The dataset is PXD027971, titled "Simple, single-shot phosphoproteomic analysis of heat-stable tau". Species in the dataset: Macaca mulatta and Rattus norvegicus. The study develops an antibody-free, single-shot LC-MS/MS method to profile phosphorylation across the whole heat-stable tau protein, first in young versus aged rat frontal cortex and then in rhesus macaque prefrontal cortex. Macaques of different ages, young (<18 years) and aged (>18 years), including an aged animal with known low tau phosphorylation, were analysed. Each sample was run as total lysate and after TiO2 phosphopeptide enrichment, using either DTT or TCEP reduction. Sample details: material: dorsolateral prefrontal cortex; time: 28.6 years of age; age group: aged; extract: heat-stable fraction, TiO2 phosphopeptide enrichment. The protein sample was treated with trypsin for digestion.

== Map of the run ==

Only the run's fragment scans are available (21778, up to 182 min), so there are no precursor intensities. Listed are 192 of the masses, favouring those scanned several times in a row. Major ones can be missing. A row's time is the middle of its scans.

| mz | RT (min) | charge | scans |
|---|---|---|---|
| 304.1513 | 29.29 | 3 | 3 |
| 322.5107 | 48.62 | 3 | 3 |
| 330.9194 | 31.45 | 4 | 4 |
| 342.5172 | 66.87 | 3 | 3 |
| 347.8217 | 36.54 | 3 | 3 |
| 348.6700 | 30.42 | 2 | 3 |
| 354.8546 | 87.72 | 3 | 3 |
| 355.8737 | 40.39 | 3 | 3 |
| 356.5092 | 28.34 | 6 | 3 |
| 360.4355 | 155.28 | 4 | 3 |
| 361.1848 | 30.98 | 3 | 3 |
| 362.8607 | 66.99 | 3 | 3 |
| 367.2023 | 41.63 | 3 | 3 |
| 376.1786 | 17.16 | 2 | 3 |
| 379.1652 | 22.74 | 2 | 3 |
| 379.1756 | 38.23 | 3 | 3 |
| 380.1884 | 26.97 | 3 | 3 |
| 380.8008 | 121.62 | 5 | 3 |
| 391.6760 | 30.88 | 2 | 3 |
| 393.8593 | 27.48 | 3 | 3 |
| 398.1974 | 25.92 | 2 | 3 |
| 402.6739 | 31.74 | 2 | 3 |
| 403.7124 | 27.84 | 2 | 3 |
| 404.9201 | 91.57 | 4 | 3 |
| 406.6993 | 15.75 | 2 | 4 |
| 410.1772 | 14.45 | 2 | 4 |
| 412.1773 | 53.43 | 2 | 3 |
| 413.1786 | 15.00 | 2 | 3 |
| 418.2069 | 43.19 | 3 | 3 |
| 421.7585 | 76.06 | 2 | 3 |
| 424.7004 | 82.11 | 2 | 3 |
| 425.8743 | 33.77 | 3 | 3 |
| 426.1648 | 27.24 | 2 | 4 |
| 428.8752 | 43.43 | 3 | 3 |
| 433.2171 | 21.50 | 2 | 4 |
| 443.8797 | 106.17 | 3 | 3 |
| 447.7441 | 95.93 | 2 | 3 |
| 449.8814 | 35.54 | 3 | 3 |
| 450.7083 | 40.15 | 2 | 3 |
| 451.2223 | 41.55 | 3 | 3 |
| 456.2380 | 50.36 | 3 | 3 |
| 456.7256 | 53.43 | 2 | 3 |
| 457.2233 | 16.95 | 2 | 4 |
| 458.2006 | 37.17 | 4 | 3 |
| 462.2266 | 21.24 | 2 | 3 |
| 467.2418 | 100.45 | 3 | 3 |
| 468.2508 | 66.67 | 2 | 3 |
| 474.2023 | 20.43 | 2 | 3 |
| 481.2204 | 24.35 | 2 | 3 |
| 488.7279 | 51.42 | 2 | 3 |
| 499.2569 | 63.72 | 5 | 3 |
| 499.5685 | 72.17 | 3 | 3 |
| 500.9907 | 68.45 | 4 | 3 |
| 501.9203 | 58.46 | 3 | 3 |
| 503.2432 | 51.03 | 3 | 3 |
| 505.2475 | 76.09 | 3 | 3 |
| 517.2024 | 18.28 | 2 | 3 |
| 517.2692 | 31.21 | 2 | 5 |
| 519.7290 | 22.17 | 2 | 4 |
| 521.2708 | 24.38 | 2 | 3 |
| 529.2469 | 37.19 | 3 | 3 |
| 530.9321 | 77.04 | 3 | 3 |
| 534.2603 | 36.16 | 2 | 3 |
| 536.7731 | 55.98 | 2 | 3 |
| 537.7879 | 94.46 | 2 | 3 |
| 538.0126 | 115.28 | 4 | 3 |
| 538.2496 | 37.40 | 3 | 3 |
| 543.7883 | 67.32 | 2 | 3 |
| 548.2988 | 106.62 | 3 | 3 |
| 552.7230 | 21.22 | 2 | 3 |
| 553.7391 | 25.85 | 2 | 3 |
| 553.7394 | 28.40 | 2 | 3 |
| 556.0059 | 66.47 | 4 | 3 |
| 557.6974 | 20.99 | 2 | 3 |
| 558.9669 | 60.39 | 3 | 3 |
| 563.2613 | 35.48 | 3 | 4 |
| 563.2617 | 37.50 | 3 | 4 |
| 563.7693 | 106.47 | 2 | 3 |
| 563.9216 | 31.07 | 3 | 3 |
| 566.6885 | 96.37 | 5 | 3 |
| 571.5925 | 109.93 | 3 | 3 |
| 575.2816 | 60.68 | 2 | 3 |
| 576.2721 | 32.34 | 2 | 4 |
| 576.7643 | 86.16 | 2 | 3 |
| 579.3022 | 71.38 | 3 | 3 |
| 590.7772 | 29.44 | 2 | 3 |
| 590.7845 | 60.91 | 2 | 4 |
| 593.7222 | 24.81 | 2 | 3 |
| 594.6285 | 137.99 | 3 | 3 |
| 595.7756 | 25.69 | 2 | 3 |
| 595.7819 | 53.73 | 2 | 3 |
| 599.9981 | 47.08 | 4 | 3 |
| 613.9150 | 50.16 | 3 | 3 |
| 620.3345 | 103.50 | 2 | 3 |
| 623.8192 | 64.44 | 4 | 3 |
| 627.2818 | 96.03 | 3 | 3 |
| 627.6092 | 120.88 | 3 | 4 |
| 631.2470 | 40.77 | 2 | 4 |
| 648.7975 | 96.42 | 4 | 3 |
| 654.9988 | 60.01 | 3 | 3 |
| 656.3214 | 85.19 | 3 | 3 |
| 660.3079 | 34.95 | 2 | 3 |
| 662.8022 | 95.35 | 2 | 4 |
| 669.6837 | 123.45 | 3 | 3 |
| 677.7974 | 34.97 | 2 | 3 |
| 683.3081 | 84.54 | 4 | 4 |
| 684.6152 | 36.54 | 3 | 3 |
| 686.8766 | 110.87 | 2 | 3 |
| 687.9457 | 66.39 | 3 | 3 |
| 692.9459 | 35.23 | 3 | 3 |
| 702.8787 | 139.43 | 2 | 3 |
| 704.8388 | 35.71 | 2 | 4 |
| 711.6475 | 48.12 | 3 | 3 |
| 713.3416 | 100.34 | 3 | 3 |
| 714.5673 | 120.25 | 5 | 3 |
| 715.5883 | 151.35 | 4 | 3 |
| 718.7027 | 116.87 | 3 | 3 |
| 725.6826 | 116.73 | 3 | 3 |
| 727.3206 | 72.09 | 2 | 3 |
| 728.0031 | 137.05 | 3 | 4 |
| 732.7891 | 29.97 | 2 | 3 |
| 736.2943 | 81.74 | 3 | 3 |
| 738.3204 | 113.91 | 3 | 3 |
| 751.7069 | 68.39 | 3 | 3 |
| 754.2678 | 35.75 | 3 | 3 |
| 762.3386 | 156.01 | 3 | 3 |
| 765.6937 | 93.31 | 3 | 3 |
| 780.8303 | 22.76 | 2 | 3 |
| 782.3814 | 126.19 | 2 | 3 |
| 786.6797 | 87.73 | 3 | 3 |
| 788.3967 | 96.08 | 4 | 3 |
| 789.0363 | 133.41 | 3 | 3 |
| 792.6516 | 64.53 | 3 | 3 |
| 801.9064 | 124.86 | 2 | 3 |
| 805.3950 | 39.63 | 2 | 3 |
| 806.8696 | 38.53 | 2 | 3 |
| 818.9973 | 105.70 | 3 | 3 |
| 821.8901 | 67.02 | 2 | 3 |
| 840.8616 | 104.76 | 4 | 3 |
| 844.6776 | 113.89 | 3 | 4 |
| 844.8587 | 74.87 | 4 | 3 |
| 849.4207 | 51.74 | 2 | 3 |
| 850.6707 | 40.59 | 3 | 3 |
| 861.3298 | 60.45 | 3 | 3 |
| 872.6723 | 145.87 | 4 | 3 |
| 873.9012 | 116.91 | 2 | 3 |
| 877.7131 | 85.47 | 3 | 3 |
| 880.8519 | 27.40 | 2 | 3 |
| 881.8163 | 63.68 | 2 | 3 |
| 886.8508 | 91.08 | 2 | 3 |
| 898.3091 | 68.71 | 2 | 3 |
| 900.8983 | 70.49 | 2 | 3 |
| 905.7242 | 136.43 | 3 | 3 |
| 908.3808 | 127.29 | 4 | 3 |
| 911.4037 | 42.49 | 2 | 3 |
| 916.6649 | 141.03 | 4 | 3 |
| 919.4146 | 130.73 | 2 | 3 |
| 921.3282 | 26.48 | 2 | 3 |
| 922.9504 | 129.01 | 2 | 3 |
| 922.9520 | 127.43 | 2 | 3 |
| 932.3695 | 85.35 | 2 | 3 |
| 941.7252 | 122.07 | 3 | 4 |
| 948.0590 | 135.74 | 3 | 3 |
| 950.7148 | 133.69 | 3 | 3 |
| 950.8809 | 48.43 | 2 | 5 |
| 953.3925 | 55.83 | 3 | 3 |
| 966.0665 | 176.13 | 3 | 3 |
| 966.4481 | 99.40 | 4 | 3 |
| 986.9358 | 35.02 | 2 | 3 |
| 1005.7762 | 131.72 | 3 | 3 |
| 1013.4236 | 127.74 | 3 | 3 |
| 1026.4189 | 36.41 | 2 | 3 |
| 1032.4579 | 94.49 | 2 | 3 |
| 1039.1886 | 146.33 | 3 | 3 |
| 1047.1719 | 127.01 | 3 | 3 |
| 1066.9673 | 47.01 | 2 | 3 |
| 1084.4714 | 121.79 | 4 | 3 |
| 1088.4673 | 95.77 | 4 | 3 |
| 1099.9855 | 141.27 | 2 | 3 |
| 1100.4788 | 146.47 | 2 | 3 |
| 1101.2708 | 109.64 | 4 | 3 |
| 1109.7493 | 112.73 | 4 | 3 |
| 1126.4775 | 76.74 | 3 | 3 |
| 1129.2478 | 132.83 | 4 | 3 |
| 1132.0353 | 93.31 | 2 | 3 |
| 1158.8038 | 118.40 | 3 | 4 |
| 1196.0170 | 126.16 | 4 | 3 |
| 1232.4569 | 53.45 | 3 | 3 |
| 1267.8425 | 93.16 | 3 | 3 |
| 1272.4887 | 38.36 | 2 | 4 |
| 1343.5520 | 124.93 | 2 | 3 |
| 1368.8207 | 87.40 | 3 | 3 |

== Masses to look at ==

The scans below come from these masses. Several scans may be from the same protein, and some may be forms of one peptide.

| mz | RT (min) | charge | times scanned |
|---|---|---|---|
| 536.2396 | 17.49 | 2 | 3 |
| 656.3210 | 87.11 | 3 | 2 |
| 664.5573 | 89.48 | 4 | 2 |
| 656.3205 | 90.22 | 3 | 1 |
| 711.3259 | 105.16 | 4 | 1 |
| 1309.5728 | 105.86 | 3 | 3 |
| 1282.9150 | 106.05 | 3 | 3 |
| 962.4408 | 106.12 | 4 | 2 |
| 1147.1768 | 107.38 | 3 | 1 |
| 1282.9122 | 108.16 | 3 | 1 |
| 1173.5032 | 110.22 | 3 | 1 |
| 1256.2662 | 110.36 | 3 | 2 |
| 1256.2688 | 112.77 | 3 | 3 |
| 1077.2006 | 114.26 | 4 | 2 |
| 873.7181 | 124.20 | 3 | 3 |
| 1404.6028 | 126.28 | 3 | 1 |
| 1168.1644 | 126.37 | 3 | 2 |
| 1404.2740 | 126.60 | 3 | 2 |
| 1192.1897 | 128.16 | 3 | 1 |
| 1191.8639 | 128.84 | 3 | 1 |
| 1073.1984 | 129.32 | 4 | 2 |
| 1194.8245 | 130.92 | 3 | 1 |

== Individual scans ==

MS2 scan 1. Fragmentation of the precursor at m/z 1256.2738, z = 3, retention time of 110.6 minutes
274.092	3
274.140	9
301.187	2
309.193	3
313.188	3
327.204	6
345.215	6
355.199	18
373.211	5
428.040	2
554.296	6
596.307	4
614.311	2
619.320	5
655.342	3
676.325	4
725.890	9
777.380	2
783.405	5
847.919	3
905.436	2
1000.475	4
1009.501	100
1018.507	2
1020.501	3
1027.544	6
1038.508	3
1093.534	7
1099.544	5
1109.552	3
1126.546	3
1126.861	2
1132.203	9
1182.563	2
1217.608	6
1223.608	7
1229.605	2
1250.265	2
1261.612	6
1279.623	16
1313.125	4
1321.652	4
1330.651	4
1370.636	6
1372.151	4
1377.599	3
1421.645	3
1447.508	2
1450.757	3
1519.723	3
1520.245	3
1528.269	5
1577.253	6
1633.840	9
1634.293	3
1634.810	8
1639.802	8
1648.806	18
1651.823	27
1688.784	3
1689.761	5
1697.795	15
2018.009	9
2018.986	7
Leading candidate: ATTVPGSPSKTPEEVST[Phospho]PPEEDRLYLQTPTSSER, probability 0.75; or ATTVPGSPSKTPEEVS[Phospho]TPPEEDRLYLQTPTSSER, probability 0.10
The peaks do not settle the modification site.
Ion assignments under the best match: 274.140 -> b3 | 309.193 -> internal-KTP-H2O | 313.188 -> internal-PSK | 327.204 -> internal-KTP | 345.215 -> a4 | 355.199 -> b4-H2O | 373.211 -> b4 | 554.296 -> b12-NH3++ | 596.307 -> b7-H2O | 614.311 -> b7 | 676.325 -> y6 | 725.890 -> y12++ | 777.380 -> y7 | 783.405 -> y13++ | 847.919 -> y14++ | 905.436 -> y8 | 1000.475 -> y17-H2O++ | 1009.501 -> y17++ | 1018.507 -> y9 | 1027.544 -> b11 | 1223.608 -> p-H3PO4+++ | 1250.265 -> p-H2O+++ | 1321.652 -> y23-H3PO4++ | 1370.636 -> y23++ | 1372.151 -> y24-H3PO4++ | 1450.757 -> y12 | 1519.723 -> y26-H2O++ | 1528.269 -> y27-H3PO4++ | 1577.253 -> y27++ | 1639.802 -> b31-H3PO4++ | 1648.806 -> y30-H3PO4++ | 1651.823 -> b17-H3PO4 | 1688.784 -> b31++ | 1697.795 -> y30++ | 2018.009 -> y17

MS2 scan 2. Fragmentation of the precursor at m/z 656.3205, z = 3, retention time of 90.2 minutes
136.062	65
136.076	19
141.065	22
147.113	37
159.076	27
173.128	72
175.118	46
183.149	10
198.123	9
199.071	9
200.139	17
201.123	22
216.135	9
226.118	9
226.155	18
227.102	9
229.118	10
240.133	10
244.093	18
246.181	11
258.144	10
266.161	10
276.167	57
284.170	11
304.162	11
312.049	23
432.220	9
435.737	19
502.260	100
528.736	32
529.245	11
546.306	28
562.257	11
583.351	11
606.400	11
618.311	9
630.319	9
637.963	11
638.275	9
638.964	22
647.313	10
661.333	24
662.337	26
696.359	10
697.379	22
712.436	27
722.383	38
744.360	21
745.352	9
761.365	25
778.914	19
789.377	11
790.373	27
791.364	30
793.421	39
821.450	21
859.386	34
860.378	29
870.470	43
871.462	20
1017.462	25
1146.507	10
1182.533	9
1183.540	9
Leading candidate: KTS[Phospho]LVIVESADNQPETR, probability 0.55; or KT[Phospho]SLVIVESADNQPETR, probability 0.45
The peaks do not settle the modification site.
Ion assignments under the best match: 175.118 -> y1 | 276.167 -> y2 | 502.260 -> y4 | 630.319 -> y5 | 722.383 -> b6 | 744.360 -> y6 | 821.450 -> b7 | 859.386 -> y7 | 1017.462 -> y9 | 1146.507 -> y10

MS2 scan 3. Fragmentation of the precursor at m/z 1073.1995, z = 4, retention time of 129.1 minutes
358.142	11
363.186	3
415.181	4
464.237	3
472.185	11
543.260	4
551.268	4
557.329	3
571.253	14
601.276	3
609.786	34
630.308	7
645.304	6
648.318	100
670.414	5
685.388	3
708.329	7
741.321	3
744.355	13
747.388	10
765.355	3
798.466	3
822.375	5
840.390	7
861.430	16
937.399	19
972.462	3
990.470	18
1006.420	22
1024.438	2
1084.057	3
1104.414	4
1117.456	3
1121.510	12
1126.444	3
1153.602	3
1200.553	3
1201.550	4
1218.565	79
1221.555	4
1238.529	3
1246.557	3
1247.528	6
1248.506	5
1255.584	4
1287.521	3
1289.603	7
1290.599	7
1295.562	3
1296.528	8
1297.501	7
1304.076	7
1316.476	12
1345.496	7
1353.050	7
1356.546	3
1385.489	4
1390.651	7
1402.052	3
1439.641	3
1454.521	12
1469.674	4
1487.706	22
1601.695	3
Leading candidate: SVYSDRGGDS[Phospho]PDS[Phospho]S[Phospho]PEEQKSVIEIPTAPMENVPSTESK, probability 0.45; or SVYSDRGGDS[Phospho]PDSS[Phospho]PEEQKS[Phospho]VIEIPTAPMENVPSTESK, probability 0.30; or SVYSDRGGDS[Phospho]PDS[Phospho]SPEEQKS[Phospho]VIEIPTAPMENVPSTESK, probability 0.15
The peaks do not settle the modification site.
Ion assignments under the best match: 358.142 -> internal-PME | 363.186 -> y3 | 415.181 -> internal-PSTE | 464.237 -> y4 | 472.185 -> internal-PMEN | 551.268 -> y5 | 571.253 -> internal-PMENV | 601.276 -> y11-NH3++ | 609.786 -> y11++ | 630.308 -> y6-H2O | 645.304 -> y12++ | 648.318 -> y6 | 708.329 -> b6 | 744.355 -> y14++ | 747.388 -> y7 | 765.355 -> b7 | 822.375 -> b8 | 861.430 -> y8 | 937.399 -> b9 | 972.462 -> y9-H2O | 990.470 -> y9 | 1006.420 -> b10-H3PO4 | 1121.510 -> y10 | 1200.553 -> y11-H2O | 1201.550 -> y11-NH3 | 1218.565 -> y11 | 1289.603 -> y12 | 1290.599 -> y12 13C | 1316.476 -> b12 | 1345.496 -> b23++ | 1353.050 -> b24-H3PO4++ | 1385.489 -> b13-H3PO4 | 1390.651 -> y13 | 1402.052 -> b24++ | 1487.706 -> y14

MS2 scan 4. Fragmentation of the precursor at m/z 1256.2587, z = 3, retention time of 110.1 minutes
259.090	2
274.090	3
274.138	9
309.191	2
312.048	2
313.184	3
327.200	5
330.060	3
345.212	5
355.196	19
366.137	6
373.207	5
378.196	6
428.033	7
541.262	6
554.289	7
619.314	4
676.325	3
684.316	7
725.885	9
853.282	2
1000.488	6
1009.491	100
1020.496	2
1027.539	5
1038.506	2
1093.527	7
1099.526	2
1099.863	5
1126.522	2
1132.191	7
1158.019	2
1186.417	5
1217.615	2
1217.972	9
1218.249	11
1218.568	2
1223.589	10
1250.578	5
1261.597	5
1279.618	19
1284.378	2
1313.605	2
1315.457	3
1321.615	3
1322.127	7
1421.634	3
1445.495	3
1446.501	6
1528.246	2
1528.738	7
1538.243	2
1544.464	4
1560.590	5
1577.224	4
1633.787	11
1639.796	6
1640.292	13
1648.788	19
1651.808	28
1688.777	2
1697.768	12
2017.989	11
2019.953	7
Leading candidate: ATTVPGSPSKTPEEVST[Phospho]PPEEDRLYLQTPTSSER, probability 0.75; or ATTVPGSPSKTPEEVS[Phospho]TPPEEDRLYLQTPTSSER, probability 0.10
The peaks do not settle the modification site.
Ion assignments under the best match: 259.090 -> internal-EE | 274.138 -> b3 | 309.191 -> internal-KTP-H2O | 313.184 -> internal-PSK | 327.200 -> internal-KTP | 345.212 -> a4 | 355.196 -> b4-H2O | 373.207 -> b4 | 554.289 -> b12-NH3++ | 676.325 -> y6 | 725.885 -> y12++ | 1000.488 -> y9-H2O | 1009.491 -> y17++ | 1027.539 -> b11 | 1223.589 -> p-H3PO4+++ | 1250.578 -> p-NH3+++ | 1321.615 -> y23-H3PO4++ | 1322.127 -> y23-H3PO4++ 13C | 1528.246 -> y27-H3PO4++ | 1528.738 -> y27-H3PO4++ 13C | 1577.224 -> y27++ | 1639.796 -> b31-H3PO4++ | 1640.292 -> b31-H3PO4++ 13C | 1648.788 -> y30-H3PO4++ | 1651.808 -> b17-H3PO4 | 1688.777 -> b31++ | 1697.768 -> y30++ | 2017.989 -> y17

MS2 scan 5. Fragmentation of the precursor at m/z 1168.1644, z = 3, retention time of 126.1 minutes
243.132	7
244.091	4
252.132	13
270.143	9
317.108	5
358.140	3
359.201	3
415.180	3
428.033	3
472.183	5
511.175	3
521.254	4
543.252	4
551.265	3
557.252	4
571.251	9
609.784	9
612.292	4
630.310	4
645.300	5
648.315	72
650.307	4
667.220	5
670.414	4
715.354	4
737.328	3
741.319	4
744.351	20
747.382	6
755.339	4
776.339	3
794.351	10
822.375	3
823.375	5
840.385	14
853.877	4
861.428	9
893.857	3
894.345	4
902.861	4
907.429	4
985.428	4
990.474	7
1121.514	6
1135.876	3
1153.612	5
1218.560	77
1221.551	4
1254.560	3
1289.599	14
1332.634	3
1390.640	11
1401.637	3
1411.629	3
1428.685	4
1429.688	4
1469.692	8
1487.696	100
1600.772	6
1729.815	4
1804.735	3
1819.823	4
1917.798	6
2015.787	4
Leading candidate: GGDSPDSS[Phospho]PEEQKS[Phospho]VIEIPTAPMENVPSTESK, probability 0.35; or GGDSPDS[Phospho]S[Phospho]PEEQKSVIEIPTAPMENVPSTESK, probability 0.25; or GGDS[Phospho]PDSS[Phospho]PEEQKSVIEIPTAPMENVPSTESK, probability 0.10; or GGDSPDS[Phospho]SPEEQKS[Phospho]VIEIPTAPMENVPSTESK, probability 0.10
The peaks do not settle the modification site.
Ion assignments under the best match: 243.132 -> internal-IE | 244.091 -> internal-EN | 252.132 -> internal-PTA-H2O | 270.143 -> internal-PTA | 317.108 -> b4 | 358.140 -> internal-PME | 415.180 -> internal-PSTE | 472.183 -> internal-PMEN | 511.175 -> b6-H2O | 551.265 -> y5 | 571.251 -> internal-PMENV | 609.784 -> y11++ | 612.292 -> internal-PEEQK | 630.310 -> y6-H2O | 645.300 -> y12++ | 648.315 -> y6 | 744.351 -> y14++ | 747.382 -> y7 | 861.428 -> y8 | 902.861 -> b17-H3PO4++ | 990.474 -> y9 | 1121.514 -> y10 | 1218.560 -> y11 | 1289.599 -> y12 | 1390.640 -> y13 | 1469.692 -> y14-H2O | 1487.696 -> y14 | 1600.772 -> y15 | 1729.815 -> y16 | 1804.735 -> b17-H3PO4 | 1917.798 -> b18-H3PO4 | 2015.787 -> b18

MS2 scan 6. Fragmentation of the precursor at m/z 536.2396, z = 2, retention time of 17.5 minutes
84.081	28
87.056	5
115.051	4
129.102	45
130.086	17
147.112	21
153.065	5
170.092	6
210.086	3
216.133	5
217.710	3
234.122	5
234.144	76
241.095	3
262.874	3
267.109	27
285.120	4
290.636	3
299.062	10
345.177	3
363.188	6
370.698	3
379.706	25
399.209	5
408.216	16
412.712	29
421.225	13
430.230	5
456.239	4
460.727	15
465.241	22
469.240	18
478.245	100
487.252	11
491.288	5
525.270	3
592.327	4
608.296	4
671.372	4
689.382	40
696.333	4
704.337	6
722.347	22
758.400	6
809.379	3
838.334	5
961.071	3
Leading candidate: GGTS[Phospho]PTKESK, probability 0.99
Ion assignments: 84.081 -> imm K-NH3 | 87.056 -> a2 | 115.051 -> b2 | 129.102 -> y1-H2O | 130.086 -> y1-NH3 | 147.112 -> y1 | 216.133 -> y2-H2O | 234.144 -> y2 | 285.120 -> b4-H3PO4 | 345.177 -> y3-H2O | 363.188 -> y3 | 379.706 -> y7-H3PO4++ | 430.230 -> y8-H3PO4++ | 487.252 -> p-H3PO4++ | 491.288 -> y4 | 592.327 -> y5 | 671.372 -> y6-H2O | 689.382 -> y6 | 758.400 -> y7-H3PO4 | 838.334 -> b8

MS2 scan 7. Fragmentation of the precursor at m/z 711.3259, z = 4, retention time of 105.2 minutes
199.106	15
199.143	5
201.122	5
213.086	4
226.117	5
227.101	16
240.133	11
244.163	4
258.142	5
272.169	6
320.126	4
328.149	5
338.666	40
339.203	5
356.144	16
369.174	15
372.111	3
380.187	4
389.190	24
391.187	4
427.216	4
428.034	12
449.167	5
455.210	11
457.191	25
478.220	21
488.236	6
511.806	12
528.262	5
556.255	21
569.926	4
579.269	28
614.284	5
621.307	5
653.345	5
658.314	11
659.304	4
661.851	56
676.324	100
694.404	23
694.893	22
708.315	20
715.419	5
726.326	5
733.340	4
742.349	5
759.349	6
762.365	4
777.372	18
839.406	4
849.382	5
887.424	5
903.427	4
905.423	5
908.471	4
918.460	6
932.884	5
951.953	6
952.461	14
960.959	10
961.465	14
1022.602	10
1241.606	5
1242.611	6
Leading candidate: TPEEVST[Phospho]PPEEDRLYLQTPTSSER via the M+1 peak, probability 0.60; or TPEEVS[Phospho]TPPEEDRLYLQTPTSSER via the M+1 peak, probability 0.40
The peaks do not settle the modification site.
Ion assignments under the best match: 199.106 -> b2 | 227.101 -> internal-PE | 328.149 -> b3 | 338.666 -> y6++ | 356.144 -> internal-PEE | 380.187 -> y7-H2O++ | 389.190 -> y7++ | 391.187 -> y3 | 455.210 -> internal-PEEV | 457.191 -> b4 | 478.220 -> y4 | 528.262 -> a5 | 556.255 -> b5 | 579.269 -> y5 | 658.314 -> y6-H2O | 659.304 -> y6-NH3 | 676.324 -> y6 | 726.326 -> b7-H3PO4 | 759.349 -> y7-H2O | 777.372 -> y7 | 839.406 -> y14-NH3++ | 887.424 -> y8-H2O | 903.427 -> y15-H2O++ | 905.423 -> y8 | 951.953 -> y16-H2O++ | 952.461 -> y16-NH3++ | 960.959 -> y16++ | 961.465 -> y16++ 13C

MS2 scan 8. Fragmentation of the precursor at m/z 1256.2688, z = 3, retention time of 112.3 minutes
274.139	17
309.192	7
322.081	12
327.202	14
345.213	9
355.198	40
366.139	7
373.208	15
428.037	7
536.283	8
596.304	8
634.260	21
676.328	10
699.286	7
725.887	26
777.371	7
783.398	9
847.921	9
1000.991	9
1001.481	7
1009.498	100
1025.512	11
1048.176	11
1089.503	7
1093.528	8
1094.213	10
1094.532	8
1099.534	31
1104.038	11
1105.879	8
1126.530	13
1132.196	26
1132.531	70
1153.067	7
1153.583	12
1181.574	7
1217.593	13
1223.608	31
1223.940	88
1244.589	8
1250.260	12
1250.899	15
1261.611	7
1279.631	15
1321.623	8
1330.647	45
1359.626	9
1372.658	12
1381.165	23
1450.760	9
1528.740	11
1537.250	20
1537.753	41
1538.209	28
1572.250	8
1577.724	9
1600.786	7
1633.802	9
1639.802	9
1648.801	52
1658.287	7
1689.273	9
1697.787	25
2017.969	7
Leading candidate: ATTVPGS[Phospho]PSKTPEEVSTPPEEDRLYLQTPTSSER, probability 0.90
Ion assignments: 274.139 -> b3 | 309.192 -> internal-KTP-H2O | 322.081 -> internal-PGS[Phospho] | 327.202 -> internal-KTP | 345.213 -> a4 | 355.198 -> b4-H2O | 373.208 -> b4 | 596.304 -> b7-H3PO4 | 634.260 -> internal-PGS[Phospho]PSK | 676.328 -> y6 | 725.887 -> y12++ | 777.371 -> y7 | 783.398 -> y13++ | 847.921 -> y14++ | 1000.991 -> y17-NH3++ | 1001.481 -> y9-NH3 | 1009.498 -> y17++ | 1089.503 -> b11-H2O | 1094.532 -> y19-H2O++ | 1153.067 -> y20++ | 1181.574 -> y10 | 1217.593 -> y21++ | 1223.608 -> p-H3PO4+++ | 1223.940 -> p-H3PO4+++ 13C | 1250.260 -> p-H2O+++ | 1321.623 -> y23-H2O++ | 1330.647 -> y23++ | 1372.658 -> y24-NH3++ | 1381.165 -> y24++ | 1450.760 -> y12 | 1528.740 -> y27-NH3++ | 1537.250 -> y27++ | 1537.753 -> y27++ 13C | 1639.802 -> b31-H3PO4++ | 1648.801 -> y30-H3PO4++ | 1689.273 -> y30-NH3++ | 1697.787 -> y30++ | 2017.969 -> y17

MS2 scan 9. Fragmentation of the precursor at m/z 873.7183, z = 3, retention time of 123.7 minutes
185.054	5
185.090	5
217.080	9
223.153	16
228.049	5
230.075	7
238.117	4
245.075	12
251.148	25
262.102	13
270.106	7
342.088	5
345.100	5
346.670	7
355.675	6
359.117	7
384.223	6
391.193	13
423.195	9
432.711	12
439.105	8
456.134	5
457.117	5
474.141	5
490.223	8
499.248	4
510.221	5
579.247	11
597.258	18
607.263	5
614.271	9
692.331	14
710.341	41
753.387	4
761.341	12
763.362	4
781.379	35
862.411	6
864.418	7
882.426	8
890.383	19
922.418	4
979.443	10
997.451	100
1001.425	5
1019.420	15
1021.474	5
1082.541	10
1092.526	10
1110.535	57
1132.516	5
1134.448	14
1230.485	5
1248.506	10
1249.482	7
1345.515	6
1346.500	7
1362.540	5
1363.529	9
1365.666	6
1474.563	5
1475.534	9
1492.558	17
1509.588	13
Leading candidate: HLGDSSLATDLPSAKDDFEEDNNE, probability 0.99
Ion assignments: 185.090 -> internal-PS | 217.080 -> internal-TD | 223.153 -> a2 | 230.075 -> internal-DN | 245.075 -> y2-NH3 | 251.148 -> b2 | 262.102 -> y2 | 346.670 -> b7-H2O++ | 355.675 -> b7++ | 359.117 -> y3-NH3 | 384.223 -> internal-PSAK | 391.193 -> b8++ | 423.195 -> b4 | 432.711 -> b9-H2O++ | 474.141 -> y4-NH3 | 490.223 -> b10-H2O++ | 499.248 -> internal-PSAKD | 579.247 -> b6-H2O | 597.258 -> b6 | 614.271 -> internal-PSAKDD | 692.331 -> b7-H2O | 710.341 -> b7 | 753.387 -> a8 | 763.362 -> b8-H2O | 781.379 -> b8 | 862.411 -> b17++ | 864.418 -> b9-H2O | 882.426 -> b9 | 979.443 -> b10-H2O | 997.451 -> b10 | 1082.541 -> a11 | 1092.526 -> b11-H2O | 1110.535 -> b11 | 1365.666 -> b14 | 1492.558 -> y13-NH3 | 1509.588 -> y13

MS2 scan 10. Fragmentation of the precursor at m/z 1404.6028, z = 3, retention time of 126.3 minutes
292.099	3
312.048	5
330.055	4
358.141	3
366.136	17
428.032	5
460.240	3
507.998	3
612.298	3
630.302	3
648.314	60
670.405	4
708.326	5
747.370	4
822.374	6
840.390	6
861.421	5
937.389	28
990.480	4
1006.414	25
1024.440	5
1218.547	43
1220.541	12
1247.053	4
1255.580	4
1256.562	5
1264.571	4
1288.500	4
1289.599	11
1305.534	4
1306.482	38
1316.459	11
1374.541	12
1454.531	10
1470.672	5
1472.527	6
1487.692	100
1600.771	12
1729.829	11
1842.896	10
Leading candidate: SVYSDRGGDS[Phospho]PDSS[Phospho]PEEQKSVIEIPTAPMENVPSTESK via the M+2 peak, probability 0.70; or SVYSDRGGDS[Phospho]PDS[Phospho]SPEEQKSVIEIPTAPMENVPSTESK via the M+2 peak, probability 0.05; or SVYSDRGGDSPDS[Phospho]S[Phospho]PEEQKSVIEIPTAPMENVPSTESK via the M+2 peak, probability 0.05
The peaks do not settle the modification site.
Ion assignments under the best match: 358.141 -> internal-PME | 612.298 -> internal-PEEQK | 630.302 -> y6-H2O | 648.314 -> y6 | 708.326 -> b6 | 747.370 -> y7 | 822.374 -> b8 | 861.421 -> y8 | 937.389 -> b9 | 990.480 -> y9 | 1006.414 -> b10-H3PO4 | 1218.547 -> y11 | 1289.599 -> y12 | 1305.534 -> b23++ | 1316.459 -> b12 | 1470.672 -> y14-NH3 | 1472.527 -> b14-H3PO4 | 1487.692 -> y14 | 1600.771 -> y15 | 1729.829 -> y16 | 1842.896 -> y17

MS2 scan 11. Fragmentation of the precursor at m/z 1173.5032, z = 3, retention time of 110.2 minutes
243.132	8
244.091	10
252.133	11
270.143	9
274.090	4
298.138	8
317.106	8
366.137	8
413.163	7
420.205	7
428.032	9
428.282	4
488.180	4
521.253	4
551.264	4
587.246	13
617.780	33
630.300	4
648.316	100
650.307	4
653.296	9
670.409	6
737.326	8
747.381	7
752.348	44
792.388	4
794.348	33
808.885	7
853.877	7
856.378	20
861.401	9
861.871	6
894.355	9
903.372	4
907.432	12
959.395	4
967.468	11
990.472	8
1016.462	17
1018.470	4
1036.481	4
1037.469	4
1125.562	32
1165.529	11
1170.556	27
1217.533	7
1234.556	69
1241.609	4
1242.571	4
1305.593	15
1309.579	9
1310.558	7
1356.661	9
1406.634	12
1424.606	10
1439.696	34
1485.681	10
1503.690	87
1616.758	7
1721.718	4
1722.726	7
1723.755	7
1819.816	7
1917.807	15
Leading candidate: GGDSPDSS[Phospho]PEEQKS[Phospho]VIEIPTAPM[Oxidation]ENVPSTESK, probability 0.35; or GGDSPDS[Phospho]S[Phospho]PEEQKSVIEIPTAPM[Oxidation]ENVPSTESK, probability 0.25; or GGDS[Phospho]PDSS[Phospho]PEEQKSVIEIPTAPM[Oxidation]ENVPSTESK, probability 0.10; or GGDSPDS[Phospho]SPEEQKS[Phospho]VIEIPTAPM[Oxidation]ENVPSTESK, probability 0.10
The peaks do not settle the modification site.
Ion assignments under the best match: 243.132 -> internal-IE | 244.091 -> internal-EN | 252.133 -> internal-PTA-H2O | 270.143 -> internal-PTA | 317.106 -> b4 | 488.180 -> internal-PM[Oxidation]EN | 551.264 -> y5 | 587.246 -> internal-PM[Oxidation]ENV | 617.780 -> y11++ | 630.300 -> y6-H2O | 648.316 -> y6 | 653.296 -> y12++ | 747.381 -> y7 | 752.348 -> y14++ | 808.885 -> y15++ | 959.395 -> b18-H3PO4++ | 990.472 -> y9 | 1170.556 -> y11-CH4SO | 1217.533 -> y11-NH3 | 1234.556 -> y11 | 1305.593 -> y12 | 1406.634 -> y13 | 1439.696 -> y14-CH4SO | 1485.681 -> y14-H2O | 1503.690 -> y14 | 1616.758 -> y15 | 1722.726 -> y31-NH3++ | 1917.807 -> b18-H3PO4

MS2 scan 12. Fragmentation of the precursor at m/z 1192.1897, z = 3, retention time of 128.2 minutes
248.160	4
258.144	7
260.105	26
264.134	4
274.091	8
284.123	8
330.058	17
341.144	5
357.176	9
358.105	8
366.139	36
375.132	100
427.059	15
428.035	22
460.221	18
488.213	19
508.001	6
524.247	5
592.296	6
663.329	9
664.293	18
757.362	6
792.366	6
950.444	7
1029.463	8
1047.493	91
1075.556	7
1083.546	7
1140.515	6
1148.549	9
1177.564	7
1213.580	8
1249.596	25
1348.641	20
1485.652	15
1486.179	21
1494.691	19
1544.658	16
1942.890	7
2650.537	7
Leading candidate: MQDLPEES[Phospho]SLEYRQEYFVTTPGTEASETQK via the M+1 peak, probability 0.45; or MQDLPEESS[Phospho]LEYRQEYFVTTPGTEASETQK via the M+1 peak, probability 0.40
The peaks do not settle the modification site.
Ion assignments under the best match: 258.144 -> y2-NH3 | 260.105 -> b2 | 357.176 -> internal-QDL | 358.105 -> b3-NH3 | 375.132 -> b3 | 460.221 -> a4 | 488.213 -> b4 | 524.247 -> y10++ | 592.296 -> y5 | 663.329 -> y6 | 792.366 -> y7 | 950.444 -> y9 | 1047.493 -> y10 | 1148.549 -> y11 | 1249.596 -> y12 | 1348.641 -> y13 | 1486.179 -> b26-H3PO4++ | 1494.691 -> y26-H3PO4++

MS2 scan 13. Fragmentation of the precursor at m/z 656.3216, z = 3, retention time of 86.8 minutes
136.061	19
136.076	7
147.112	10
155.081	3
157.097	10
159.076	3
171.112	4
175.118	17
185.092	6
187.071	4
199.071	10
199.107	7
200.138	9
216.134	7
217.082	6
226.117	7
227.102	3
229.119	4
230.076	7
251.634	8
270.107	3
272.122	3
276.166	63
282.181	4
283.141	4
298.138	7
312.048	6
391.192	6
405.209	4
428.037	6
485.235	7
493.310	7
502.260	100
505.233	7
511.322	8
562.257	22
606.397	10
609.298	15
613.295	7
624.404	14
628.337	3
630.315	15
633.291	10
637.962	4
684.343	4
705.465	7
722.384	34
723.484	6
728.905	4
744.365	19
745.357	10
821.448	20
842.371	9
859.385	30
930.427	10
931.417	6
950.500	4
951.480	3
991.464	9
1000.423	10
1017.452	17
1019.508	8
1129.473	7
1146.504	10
Leading candidate: KTS[Phospho]LVIVESADNQPETR, probability 0.60; or KT[Phospho]SLVIVESADNQPETR, probability 0.40
The peaks do not settle the modification site.
Ion assignments under the best match: 159.076 -> internal-SA | 175.118 -> y1 | 187.071 -> internal-AD | 199.071 -> internal-ES-H2O | 199.107 -> internal-PE-CO | 217.082 -> internal-ES | 226.117 -> internal-QP | 227.102 -> internal-PE | 229.119 -> internal-VE | 230.076 -> internal-DN | 251.634 -> y4++ | 276.166 -> y2 | 405.209 -> y3 | 485.235 -> y4-NH3 | 502.260 -> y4 | 511.322 -> b5-H3PO4 | 609.298 -> b5 | 613.295 -> y5-NH3 | 624.404 -> b6-H3PO4 | 630.315 -> y5 | 722.384 -> b6 | 723.484 -> b7-H3PO4 | 744.365 -> y6 | 821.448 -> b7 | 842.371 -> y7-NH3 | 859.385 -> y7 | 930.427 -> y8 | 950.500 -> b8 | 1000.423 -> y9-NH3 | 1017.452 -> y9 | 1019.508 -> b9-H2O | 1129.473 -> y10-NH3 | 1146.504 -> y10

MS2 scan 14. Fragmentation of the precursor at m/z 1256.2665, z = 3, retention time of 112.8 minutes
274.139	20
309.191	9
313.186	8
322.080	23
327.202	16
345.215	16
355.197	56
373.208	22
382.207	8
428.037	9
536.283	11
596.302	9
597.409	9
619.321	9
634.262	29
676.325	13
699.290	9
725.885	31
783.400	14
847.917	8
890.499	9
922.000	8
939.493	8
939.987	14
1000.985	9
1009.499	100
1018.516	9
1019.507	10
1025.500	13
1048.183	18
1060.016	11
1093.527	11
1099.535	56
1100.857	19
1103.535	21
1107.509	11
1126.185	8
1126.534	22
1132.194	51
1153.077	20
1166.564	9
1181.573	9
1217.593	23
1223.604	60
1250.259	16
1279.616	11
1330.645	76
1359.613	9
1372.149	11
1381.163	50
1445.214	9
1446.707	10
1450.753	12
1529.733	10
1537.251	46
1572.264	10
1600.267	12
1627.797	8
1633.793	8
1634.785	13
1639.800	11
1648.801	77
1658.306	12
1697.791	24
Same precursor as scan 8. Recurring here: scan 8's y14++, y17++, y20++, y21++, y23++, y24++, y27++ and y30++.
Leading candidate: ATTVPGS[Phospho]PSKTPEEVSTPPEEDRLYLQTPTSSER, probability 0.98
Ion assignments: 274.139 -> b3 | 309.191 -> internal-KTP-H2O | 313.186 -> internal-PSK | 322.080 -> internal-PGS[Phospho] | 327.202 -> internal-KTP | 345.215 -> a4 | 355.197 -> b4-H2O | 373.208 -> b4 | 596.302 -> b7-H3PO4 | 634.262 -> internal-PGS[Phospho]PSK | 676.325 -> y6 | 725.885 -> y12++ | 783.400 -> y13++ | 847.917 -> y14++ | 1000.985 -> y17-NH3++ | 1009.499 -> y17++ | 1018.516 -> y9 | 1060.016 -> y18++ | 1103.535 -> y19++ | 1107.509 -> b11 | 1153.077 -> y20++ | 1181.573 -> y10 | 1217.593 -> y21++ | 1223.604 -> p-H3PO4+++ | 1250.259 -> p-H2O+++ | 1330.645 -> y23++ | 1372.149 -> y24-H2O++ | 1381.163 -> y24++ | 1445.214 -> y25++ | 1446.707 -> b27-H3PO4++ | 1450.753 -> y12 | 1537.251 -> y27++ | 1600.267 -> y29-H3PO4++ | 1639.800 -> b31-H3PO4++ | 1648.801 -> y30-H3PO4++ | 1697.791 -> y30++

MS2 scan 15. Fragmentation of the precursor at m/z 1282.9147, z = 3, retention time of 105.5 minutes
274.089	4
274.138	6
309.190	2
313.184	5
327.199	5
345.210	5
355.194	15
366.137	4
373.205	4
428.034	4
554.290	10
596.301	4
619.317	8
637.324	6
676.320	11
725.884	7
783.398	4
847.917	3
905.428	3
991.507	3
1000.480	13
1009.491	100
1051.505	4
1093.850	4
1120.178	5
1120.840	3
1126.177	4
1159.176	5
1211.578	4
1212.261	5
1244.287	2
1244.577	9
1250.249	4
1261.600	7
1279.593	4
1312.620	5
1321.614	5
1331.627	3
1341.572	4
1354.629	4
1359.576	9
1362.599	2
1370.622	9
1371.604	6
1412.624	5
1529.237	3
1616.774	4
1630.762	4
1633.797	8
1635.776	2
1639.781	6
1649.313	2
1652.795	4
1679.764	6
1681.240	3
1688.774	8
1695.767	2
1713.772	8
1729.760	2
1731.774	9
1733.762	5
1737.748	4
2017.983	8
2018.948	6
Leading candidate: ATTVPGS[Phospho]PSKTPEEVST[Phospho]PPEEDRLYLQTPTSSER, probability 0.45; or ATTVPGSPSKT[Phospho]PEEVST[Phospho]PPEEDRLYLQTPTSSER, probability 0.20; or ATTVPGSPS[Phospho]KTPEEVST[Phospho]PPEEDRLYLQTPTSSER, probability 0.10; or ATTVPGS[Phospho]PSKTPEEVS[Phospho]TPPEEDRLYLQTPTSSER, probability 0.05
The peaks do not settle the modification site.
Ion assignments under the best match: 274.138 -> b3 | 309.190 -> internal-KTP-H2O | 313.184 -> internal-PSK | 327.199 -> internal-KTP | 345.210 -> a4 | 355.194 -> b4-H2O | 373.205 -> b4 | 596.301 -> b7-H3PO4 | 676.320 -> y6 | 725.884 -> y12++ | 783.398 -> y13++ | 847.917 -> y14++ | 905.428 -> y8 | 1000.480 -> y17-H2O++ | 1009.491 -> y17++ | 1250.249 -> p-H3PO4+++ | 1321.614 -> y23-H3PO4++ | 1370.622 -> y23++ | 1412.624 -> y24-NH3++ | 1679.764 -> b31-H3PO4++ | 1688.774 -> y30-H3PO4++ | 1731.774 -> b17-H3PO4 | 1737.748 -> y30++ | 2017.983 -> y17

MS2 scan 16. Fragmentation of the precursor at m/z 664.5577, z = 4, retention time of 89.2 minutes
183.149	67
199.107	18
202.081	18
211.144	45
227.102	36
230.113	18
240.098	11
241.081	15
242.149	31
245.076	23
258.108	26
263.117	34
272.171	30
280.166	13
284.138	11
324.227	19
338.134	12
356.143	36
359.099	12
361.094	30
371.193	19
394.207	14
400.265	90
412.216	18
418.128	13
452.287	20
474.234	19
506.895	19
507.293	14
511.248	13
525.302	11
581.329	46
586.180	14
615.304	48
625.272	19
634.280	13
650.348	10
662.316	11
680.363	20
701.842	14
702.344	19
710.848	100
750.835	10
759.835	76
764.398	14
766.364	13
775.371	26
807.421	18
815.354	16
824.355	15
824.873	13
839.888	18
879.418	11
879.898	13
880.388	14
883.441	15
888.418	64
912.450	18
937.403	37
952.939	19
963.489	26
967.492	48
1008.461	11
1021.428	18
Leading candidate: GGSPIIQEPEEPSEHREESS[Phospho]PRK, probability 0.90
Ion assignments: 202.081 -> b3 | 284.138 -> y4++ | 324.227 -> internal-PII | 338.134 -> internal-EPE-H2O | 356.143 -> internal-EPE | 371.193 -> internal-IQE | 394.207 -> b5-H2O | 400.265 -> y3 | 412.216 -> b5 | 452.287 -> internal-PIIQ | 506.895 -> y12+++ | 507.293 -> b6-H2O | 525.302 -> b6 | 581.329 -> internal-PIIQE | 625.272 -> y15+++ | 662.316 -> y11-H3PO4++ | 710.848 -> y12-H3PO4++ | 750.835 -> y12-H2O++ | 759.835 -> y12++ | 764.398 -> b8-H2O | 775.371 -> y13-H3PO4++ | 815.354 -> y13-H2O++ | 824.355 -> y13++ | 839.888 -> y14-H3PO4++ | 888.418 -> y15-H3PO4++ | 937.403 -> y15++ | 952.939 -> y16-H3PO4++

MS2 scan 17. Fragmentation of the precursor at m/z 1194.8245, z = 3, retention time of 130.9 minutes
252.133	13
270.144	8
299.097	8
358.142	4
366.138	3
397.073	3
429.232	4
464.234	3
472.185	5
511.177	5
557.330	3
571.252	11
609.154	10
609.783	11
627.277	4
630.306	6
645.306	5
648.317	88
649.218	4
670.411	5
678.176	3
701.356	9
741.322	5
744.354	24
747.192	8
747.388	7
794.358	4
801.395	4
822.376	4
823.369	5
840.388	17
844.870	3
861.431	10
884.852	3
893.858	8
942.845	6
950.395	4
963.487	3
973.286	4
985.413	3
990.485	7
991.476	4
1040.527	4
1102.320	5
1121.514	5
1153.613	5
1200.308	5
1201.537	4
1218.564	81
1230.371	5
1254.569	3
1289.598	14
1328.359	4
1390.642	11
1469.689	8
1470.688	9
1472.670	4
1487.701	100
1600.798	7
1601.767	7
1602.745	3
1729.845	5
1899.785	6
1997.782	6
Leading candidate: GGDS[Phospho]PDS[Phospho]S[Phospho]PEEQKSVIEIPTAPMENVPSTESK, probability 0.70; or GGDS[Phospho]PDSS[Phospho]PEEQKS[Phospho]VIEIPTAPMENVPSTESK, probability 0.20; or GGDS[Phospho]PDS[Phospho]SPEEQKS[Phospho]VIEIPTAPMENVPSTESK, probability 0.05
The peaks do not settle the modification site.
Ion assignments under the best match: 252.133 -> internal-PTA-H2O | 270.144 -> internal-PTA | 299.097 -> b4-H3PO4 | 358.142 -> internal-PME | 397.073 -> b4 | 429.232 -> internal-SVIE | 464.234 -> y4 | 472.185 -> internal-PMEN | 511.177 -> b6-H3PO4 | 571.252 -> internal-PMENV | 609.154 -> b6 | 609.783 -> y11++ | 627.277 -> internal-PTAPME | 630.306 -> y6-H2O | 645.306 -> y12++ | 648.317 -> y6 | 678.176 -> b7-H3PO4 | 744.354 -> y14++ | 747.388 -> y7 | 861.431 -> y8 | 942.845 -> b17-H3PO4++ | 990.485 -> y9 | 1121.514 -> y10 | 1200.308 -> b11-H3PO4 | 1201.537 -> y11-NH3 | 1218.564 -> y11 | 1289.598 -> y12 | 1328.359 -> b12-H3PO4 | 1390.642 -> y13 | 1469.689 -> y14-H2O | 1470.688 -> y14-NH3 | 1487.701 -> y14 | 1600.798 -> y15 | 1729.845 -> y16 | 1997.782 -> b18-H3PO4

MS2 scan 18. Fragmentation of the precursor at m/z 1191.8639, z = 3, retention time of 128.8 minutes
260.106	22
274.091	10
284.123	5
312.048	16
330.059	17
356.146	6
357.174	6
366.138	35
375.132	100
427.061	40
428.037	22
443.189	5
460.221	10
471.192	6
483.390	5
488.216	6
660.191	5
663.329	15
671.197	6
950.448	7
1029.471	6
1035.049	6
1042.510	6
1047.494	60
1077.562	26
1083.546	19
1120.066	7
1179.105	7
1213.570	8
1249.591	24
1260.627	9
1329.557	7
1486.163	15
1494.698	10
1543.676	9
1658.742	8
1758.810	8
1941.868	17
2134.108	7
Leading candidate: MQDLPEES[Phospho]SLEYRQEYFVTTPGTEASETQK, probability 0.35; or MQDLPEESS[Phospho]LEYRQEYFVTTPGTEASETQK, probability 0.30; or MQDLPEESSLEYRQEYFVTT[Phospho]PGTEASETQK, probability 0.10; or MQDLPEESSLEYRQEY[Phospho]FVTTPGTEASETQK, probability 0.05
The peaks do not settle the modification site.
Ion assignments under the best match: 260.106 -> b2 | 356.146 -> internal-PEE | 357.174 -> internal-QDL | 375.132 -> b3 | 460.221 -> a4 | 471.192 -> b4-NH3 | 488.216 -> b4 | 663.329 -> y6 | 950.448 -> y9 | 1047.494 -> y10 | 1249.591 -> y12 | 1486.163 -> b26-H3PO4++ | 1494.698 -> y26-H3PO4++ | 1543.676 -> y26++

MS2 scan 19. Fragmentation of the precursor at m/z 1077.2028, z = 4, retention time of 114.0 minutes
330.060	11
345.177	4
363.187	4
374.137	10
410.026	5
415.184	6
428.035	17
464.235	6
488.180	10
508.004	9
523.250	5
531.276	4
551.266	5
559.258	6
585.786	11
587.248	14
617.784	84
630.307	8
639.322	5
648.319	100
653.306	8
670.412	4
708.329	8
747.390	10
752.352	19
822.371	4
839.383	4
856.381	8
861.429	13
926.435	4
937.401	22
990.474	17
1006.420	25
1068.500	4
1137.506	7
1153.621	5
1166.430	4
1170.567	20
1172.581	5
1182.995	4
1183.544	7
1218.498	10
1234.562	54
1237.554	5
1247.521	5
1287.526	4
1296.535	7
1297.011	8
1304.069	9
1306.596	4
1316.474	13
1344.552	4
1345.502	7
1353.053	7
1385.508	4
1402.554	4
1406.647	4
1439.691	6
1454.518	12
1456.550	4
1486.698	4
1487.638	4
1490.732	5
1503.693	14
Leading candidate: SVYSDRGGDS[Phospho]PDS[Phospho]S[Phospho]PEEQKSVIEIPTAPM[Oxidation]ENVPSTESK, probability 0.45; or SVYSDRGGDS[Phospho]PDSS[Phospho]PEEQKS[Phospho]VIEIPTAPM[Oxidation]ENVPSTESK, probability 0.45; or SVYSDRGGDS[Phospho]PDS[Phospho]SPEEQKS[Phospho]VIEIPTAPM[Oxidation]ENVPSTESK, probability 0.10
The peaks do not settle the modification site.
Ion assignments under the best match: 345.177 -> y3-H2O | 363.187 -> y3 | 374.137 -> internal-PM[Oxidation]E | 415.184 -> internal-PSTE | 464.235 -> y4 | 488.180 -> internal-PM[Oxidation]EN | 551.266 -> y5 | 585.786 -> y11-CH4SO++ | 587.248 -> internal-PM[Oxidation]ENV | 617.784 -> y11++ | 630.307 -> y6-H2O | 648.319 -> y6 | 653.306 -> y12++ | 708.329 -> b6 | 747.390 -> y7 | 752.352 -> y14++ | 822.371 -> b8 | 861.429 -> y8 | 937.401 -> b9 | 990.474 -> y9 | 1006.420 -> b10-H3PO4 | 1137.506 -> y10 | 1170.567 -> y11-CH4SO | 1218.498 -> b12-H3PO4 | 1234.562 -> y11 | 1316.474 -> b12 | 1345.502 -> b23++ | 1353.053 -> b24-H3PO4++ | 1385.508 -> b13-H3PO4 | 1406.647 -> y13 | 1439.691 -> y14-CH4SO | 1503.693 -> y14

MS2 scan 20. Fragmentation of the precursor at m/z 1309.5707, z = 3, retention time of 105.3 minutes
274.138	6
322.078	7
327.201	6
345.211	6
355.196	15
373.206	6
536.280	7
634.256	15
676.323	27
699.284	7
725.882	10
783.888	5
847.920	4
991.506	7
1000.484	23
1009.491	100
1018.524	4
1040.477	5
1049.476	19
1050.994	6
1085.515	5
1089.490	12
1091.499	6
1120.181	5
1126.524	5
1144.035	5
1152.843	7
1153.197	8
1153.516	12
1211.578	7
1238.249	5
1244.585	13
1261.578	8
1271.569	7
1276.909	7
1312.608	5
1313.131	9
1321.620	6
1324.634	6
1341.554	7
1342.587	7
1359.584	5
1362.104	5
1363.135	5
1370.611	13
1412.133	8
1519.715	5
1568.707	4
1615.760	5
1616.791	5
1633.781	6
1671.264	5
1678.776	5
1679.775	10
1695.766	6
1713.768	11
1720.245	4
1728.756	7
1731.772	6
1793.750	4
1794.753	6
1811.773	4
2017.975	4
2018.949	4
Relative to scan 8, this peptide measures about 159.91 Da heavier. The peaks in common include that scan's b3, b4, y6, y12++, y14++, y17 and y17++.
Leading candidate: ATTVPGS[Phospho]PSKT[Phospho]PEEVST[Phospho]PPEEDRLYLQTPTSSER, probability 0.80; or ATTVPGS[Phospho]PSKT[Phospho]PEEVS[Phospho]TPPEEDRLYLQTPTSSER, probability 0.05
The peaks do not settle the modification site.
Ion assignments under the best match: 274.138 -> b3 | 322.078 -> internal-PGS[Phospho] | 345.211 -> a4 | 355.196 -> b4-H2O | 373.206 -> b4 | 634.256 -> b12-NH3++ | 676.323 -> y6 | 725.882 -> y12++ | 847.920 -> y14++ | 1000.484 -> y17-H2O++ | 1009.491 -> y17++ | 1018.524 -> y9 | 1089.490 -> b11-H3PO4 | 1276.909 -> p-H3PO4+++ | 1321.620 -> y23-H3PO4++ | 1362.104 -> y23-NH3++ | 1370.611 -> y23++ | 1412.133 -> y24-H3PO4++ | 1728.756 -> y30-H3PO4++ | 2017.975 -> y17

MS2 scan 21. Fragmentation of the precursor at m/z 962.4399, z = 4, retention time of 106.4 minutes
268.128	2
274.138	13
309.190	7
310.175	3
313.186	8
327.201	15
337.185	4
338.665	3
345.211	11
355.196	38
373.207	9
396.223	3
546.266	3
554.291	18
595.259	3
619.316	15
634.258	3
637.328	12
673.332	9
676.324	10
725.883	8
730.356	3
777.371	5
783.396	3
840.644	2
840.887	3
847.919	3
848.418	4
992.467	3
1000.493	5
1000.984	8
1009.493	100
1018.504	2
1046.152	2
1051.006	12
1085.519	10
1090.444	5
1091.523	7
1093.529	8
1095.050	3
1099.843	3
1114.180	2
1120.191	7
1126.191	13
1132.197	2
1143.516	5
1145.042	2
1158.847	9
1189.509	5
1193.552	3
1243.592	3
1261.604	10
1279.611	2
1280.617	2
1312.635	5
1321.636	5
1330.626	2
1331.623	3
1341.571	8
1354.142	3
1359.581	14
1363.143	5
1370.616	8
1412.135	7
Leading candidate: ATTVPGSPSKT[Phospho]PEEVST[Phospho]PPEEDRLYLQTPTSSER, probability 0.50; or ATTVPGS[Phospho]PSKTPEEVST[Phospho]PPEEDRLYLQTPTSSER, probability 0.30; or ATTVPGSPS[Phospho]KTPEEVST[Phospho]PPEEDRLYLQTPTSSER, probability 0.05
The peaks do not settle the modification site.
Ion assignments under the best match: 274.138 -> b3 | 313.186 -> internal-PSK | 338.665 -> y6++ | 345.211 -> a4 | 355.196 -> b4-H2O | 373.207 -> b4 | 554.291 -> internal-PGSPSK | 673.332 -> y17+++ | 676.324 -> y6 | 725.883 -> y12++ | 777.371 -> y7 | 783.396 -> y13++ | 847.919 -> y14++ | 848.418 -> y14++ 13C | 1000.493 -> y9-H2O | 1000.984 -> y17-NH3++ | 1009.493 -> y17++ | 1018.504 -> y9 | 1051.006 -> y18-H3PO4++ | 1143.516 -> y19++ | 1158.847 -> y30+++ | 1321.636 -> y23-H3PO4++ | 1370.616 -> y23++ | 1412.135 -> y24-H3PO4++

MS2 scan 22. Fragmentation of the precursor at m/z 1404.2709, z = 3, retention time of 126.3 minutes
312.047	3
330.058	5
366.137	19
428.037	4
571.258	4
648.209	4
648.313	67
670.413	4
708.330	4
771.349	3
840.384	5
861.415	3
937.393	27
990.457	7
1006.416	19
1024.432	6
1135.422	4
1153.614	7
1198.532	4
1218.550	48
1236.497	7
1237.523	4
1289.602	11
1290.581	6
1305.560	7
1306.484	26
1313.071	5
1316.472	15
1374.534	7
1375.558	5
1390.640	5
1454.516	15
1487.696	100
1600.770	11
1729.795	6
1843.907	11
Leading candidate: SVYSDRGGDS[Phospho]PDSS[Phospho]PEEQKSVIEIPTAPMENVPSTESK via the M+1 peak, probability 0.25; or SVYSDRGGDSPDSS[Phospho]PEEQKS[Phospho]VIEIPTAPMENVPSTESK via the M+1 peak, probability 0.20; or SVYSDRGGDSPDS[Phospho]S[Phospho]PEEQKSVIEIPTAPMENVPSTESK via the M+1 peak, probability 0.20; or SVYSDRGGDS[Phospho]PDSSPEEQKS[Phospho]VIEIPTAPMENVPSTESK via the M+1 peak, probability 0.10
The peaks do not settle the modification site.
Ion assignments under the best match: 648.313 -> y6 | 708.330 -> b6 | 861.415 -> y8 | 937.393 -> b9 | 990.457 -> y9 | 1006.416 -> b10-H3PO4 | 1218.550 -> y11 | 1289.602 -> y12 | 1313.071 -> b24-H3PO4++ | 1316.472 -> b12 | 1390.640 -> y13 | 1487.696 -> y14 | 1600.770 -> y15 | 1729.795 -> y16

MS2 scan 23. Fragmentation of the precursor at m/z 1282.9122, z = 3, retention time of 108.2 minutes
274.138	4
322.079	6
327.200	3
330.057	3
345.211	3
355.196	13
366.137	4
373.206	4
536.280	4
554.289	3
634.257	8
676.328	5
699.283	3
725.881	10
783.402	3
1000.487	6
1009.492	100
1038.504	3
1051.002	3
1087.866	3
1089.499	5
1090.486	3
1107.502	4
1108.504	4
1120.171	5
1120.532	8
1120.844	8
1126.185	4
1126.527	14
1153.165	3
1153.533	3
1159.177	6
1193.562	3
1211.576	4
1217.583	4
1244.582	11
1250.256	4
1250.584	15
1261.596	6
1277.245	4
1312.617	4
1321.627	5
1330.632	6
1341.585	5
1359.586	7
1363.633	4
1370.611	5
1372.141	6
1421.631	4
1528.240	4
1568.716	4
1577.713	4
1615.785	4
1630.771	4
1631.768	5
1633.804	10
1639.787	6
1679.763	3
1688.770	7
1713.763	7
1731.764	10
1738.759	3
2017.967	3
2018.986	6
Against scan 8, this peptide measures about 79.93 Da heavier. Shared peaks include that scan's b3, b4, y6, y12++, y13++, y17 and y17++. Moved by the same mass, divided by the ion's charge: scan 8's y23++ to 1370.611.
Leading candidate: ATTVPGS[Phospho]PSKTPEEVST[Phospho]PPEEDRLYLQTPTSSER, probability 0.80
Ion assignments: 274.138 -> b3 | 322.079 -> internal-PGS[Phospho] | 327.200 -> internal-KTP | 345.211 -> a4 | 355.196 -> b4-H2O | 373.206 -> b4 | 634.257 -> internal-PGS[Phospho]PSK | 676.328 -> y6 | 725.881 -> y12++ | 783.402 -> y13++ | 1009.492 -> y17++ | 1051.002 -> y18-H3PO4++ | 1089.499 -> b11-H2O | 1107.502 -> b11 | 1108.504 -> b11 13C | 1250.256 -> p-H3PO4+++ | 1250.584 -> p-H3PO4+++ 13C | 1321.627 -> y23-H3PO4++ | 1370.611 -> y23++ | 1372.141 -> y24-H3PO4++ | 1528.240 -> y27-H3PO4++ | 1568.716 -> y27-NH3++ | 1688.770 -> y30-H3PO4++ | 1731.764 -> b17-H3PO4 | 2017.967 -> y17 | 2018.986 -> y17 13C

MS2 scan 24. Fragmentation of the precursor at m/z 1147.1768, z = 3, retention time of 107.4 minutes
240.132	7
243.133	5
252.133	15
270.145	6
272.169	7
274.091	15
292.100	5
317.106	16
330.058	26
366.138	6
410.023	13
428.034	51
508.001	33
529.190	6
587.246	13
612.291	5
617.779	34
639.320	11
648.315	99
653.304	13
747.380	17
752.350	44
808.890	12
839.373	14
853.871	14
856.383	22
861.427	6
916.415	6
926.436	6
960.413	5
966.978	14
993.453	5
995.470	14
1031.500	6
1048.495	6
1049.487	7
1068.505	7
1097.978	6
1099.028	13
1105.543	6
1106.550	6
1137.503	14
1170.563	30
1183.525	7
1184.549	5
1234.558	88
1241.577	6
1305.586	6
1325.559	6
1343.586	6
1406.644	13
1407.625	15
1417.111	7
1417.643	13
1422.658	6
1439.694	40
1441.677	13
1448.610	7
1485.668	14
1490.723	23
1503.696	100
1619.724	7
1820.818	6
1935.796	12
Leading candidate: GGDSPDSS[Phospho]PEEQKSVIEIPTAPM[Oxidation]ENVPSTESK via the M+1 peak, probability 0.60; or GGDSPDSSPEEQKS[Phospho]VIEIPTAPM[Oxidation]ENVPSTESK via the M+1 peak, probability 0.15; or GGDSPDS[Phospho]SPEEQKSVIEIPTAPM[Oxidation]ENVPSTESK via the M+1 peak, probability 0.15
The peaks do not settle the modification site.
Ion assignments under the best match: 243.133 -> internal-IE | 252.133 -> internal-PTA-H2O | 270.145 -> internal-PTA | 317.106 -> b4 | 529.190 -> b6 | 587.246 -> internal-PM[Oxidation]ENV | 612.291 -> internal-PEEQK | 617.779 -> y11++ | 648.315 -> y6 | 653.304 -> y12++ | 747.380 -> y7 | 752.350 -> y14++ | 808.890 -> y15++ | 861.427 -> y8 | 1137.503 -> y10 | 1170.563 -> y11-CH4SO | 1234.558 -> y11 | 1305.586 -> y12 | 1406.644 -> y13 | 1439.694 -> y14-CH4SO | 1485.668 -> y14-H2O | 1503.696 -> y14 | 1935.796 -> b18

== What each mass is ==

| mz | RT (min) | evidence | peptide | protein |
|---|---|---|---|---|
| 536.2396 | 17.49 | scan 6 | GGTS[Phospho]PTKESK | ANK2 |
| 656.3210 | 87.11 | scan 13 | KTS[Phospho]LVIVESADNQPETR (site uncertain) | ANK2 |
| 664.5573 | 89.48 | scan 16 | GGSPIIQEPEEPSEHREESS[Phospho]PRK | ANK2 |
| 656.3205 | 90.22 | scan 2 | KTS[Phospho]LVIVESADNQPETR (site uncertain) | ANK2 |
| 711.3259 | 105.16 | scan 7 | TPEEVST[Phospho]PPEEDRLYLQTPTSSER via the M+1 peak (site uncertain) | ANK2 |
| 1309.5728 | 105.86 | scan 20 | ATTVPGS[Phospho]PSKT[Phospho]PEEVST[Phospho]PPEEDRLYLQTPTSSER (site uncertain) | ANK2 |
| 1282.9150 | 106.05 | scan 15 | ATTVPGS[Phospho]PSKTPEEVST[Phospho]PPEEDRLYLQTPTSSER (site uncertain) | ANK2 |
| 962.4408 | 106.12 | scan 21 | ATTVPGSPSKT[Phospho]PEEVST[Phospho]PPEEDRLYLQTPTSSER (site uncertain) | ANK2 |
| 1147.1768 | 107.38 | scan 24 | GGDSPDSS[Phospho]PEEQKSVIEIPTAPM[Oxidation]ENVPSTESK via the M+1 peak (site uncertain) | ANK2 |
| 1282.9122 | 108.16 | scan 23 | ATTVPGS[Phospho]PSKTPEEVST[Phospho]PPEEDRLYLQTPTSSER (uncertain) | ANK2, if the peptide is right |
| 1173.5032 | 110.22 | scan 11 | GGDSPDSS[Phospho]PEEQKS[Phospho]VIEIPTAPM[Oxidation]ENVPSTESK (only a guess) | ANK2, if the peptide is right |
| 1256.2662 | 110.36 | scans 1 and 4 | ATTVPGSPSKTPEEVST[Phospho]PPEEDRLYLQTPTSSER (site uncertain) | ANK2 |
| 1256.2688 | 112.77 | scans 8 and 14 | ATTVPGS[Phospho]PSKTPEEVSTPPEEDRLYLQTPTSSER | ANK2 |
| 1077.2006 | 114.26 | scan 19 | SVYSDRGGDS[Phospho]PDS[Phospho]S[Phospho]PEEQKSVIEIPTAPM[Oxidation]ENVPSTESK (site uncertain) | ANK2 |
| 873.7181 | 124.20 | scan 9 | HLGDSSLATDLPSAKDDFEEDNNE | ANK2 |
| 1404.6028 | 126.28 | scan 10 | SVYSDRGGDS[Phospho]PDSS[Phospho]PEEQKSVIEIPTAPMENVPSTESK via the M+2 peak (uncertain) | ANK2, if the peptide is right |
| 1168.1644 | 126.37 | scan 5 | GGDSPDSS[Phospho]PEEQKS[Phospho]VIEIPTAPMENVPSTESK (only a guess) | ANK2, if the peptide is right |
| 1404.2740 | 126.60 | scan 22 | SVYSDRGGDS[Phospho]PDSS[Phospho]PEEQKSVIEIPTAPMENVPSTESK via the M+1 peak (only a guess) | ANK2, if the peptide is right |
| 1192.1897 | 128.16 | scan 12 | MQDLPEES[Phospho]SLEYRQEYFVTTPGTEASETQK via the M+1 peak (site uncertain) | ANK2 |
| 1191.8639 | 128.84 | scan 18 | MQDLPEES[Phospho]SLEYRQEYFVTTPGTEASETQK (only a guess) | ANK2, if the peptide is right |
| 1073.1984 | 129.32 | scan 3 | SVYSDRGGDS[Phospho]PDS[Phospho]S[Phospho]PEEQKSVIEIPTAPMENVPSTESK (site uncertain) | ANK2 |
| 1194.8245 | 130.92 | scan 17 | GGDS[Phospho]PDS[Phospho]S[Phospho]PEEQKSVIEIPTAPMENVPSTESK (site uncertain) | ANK2 |

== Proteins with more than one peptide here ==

- Scans 1, 2, 3, 4, 6, 7, 8, 9, 12, 13, 14, 15, 16, 17, 19, 20, 21 and 24: 9 peptides of Ankyrin 2 (ANK2, F7H4E8). These scans cover residues 3260-3297, 3451-3460, 3753-3855 and 4022-4045 of its 4045 residues. Scans 5, 10, 11, 18, 22 and 23 may belong here too.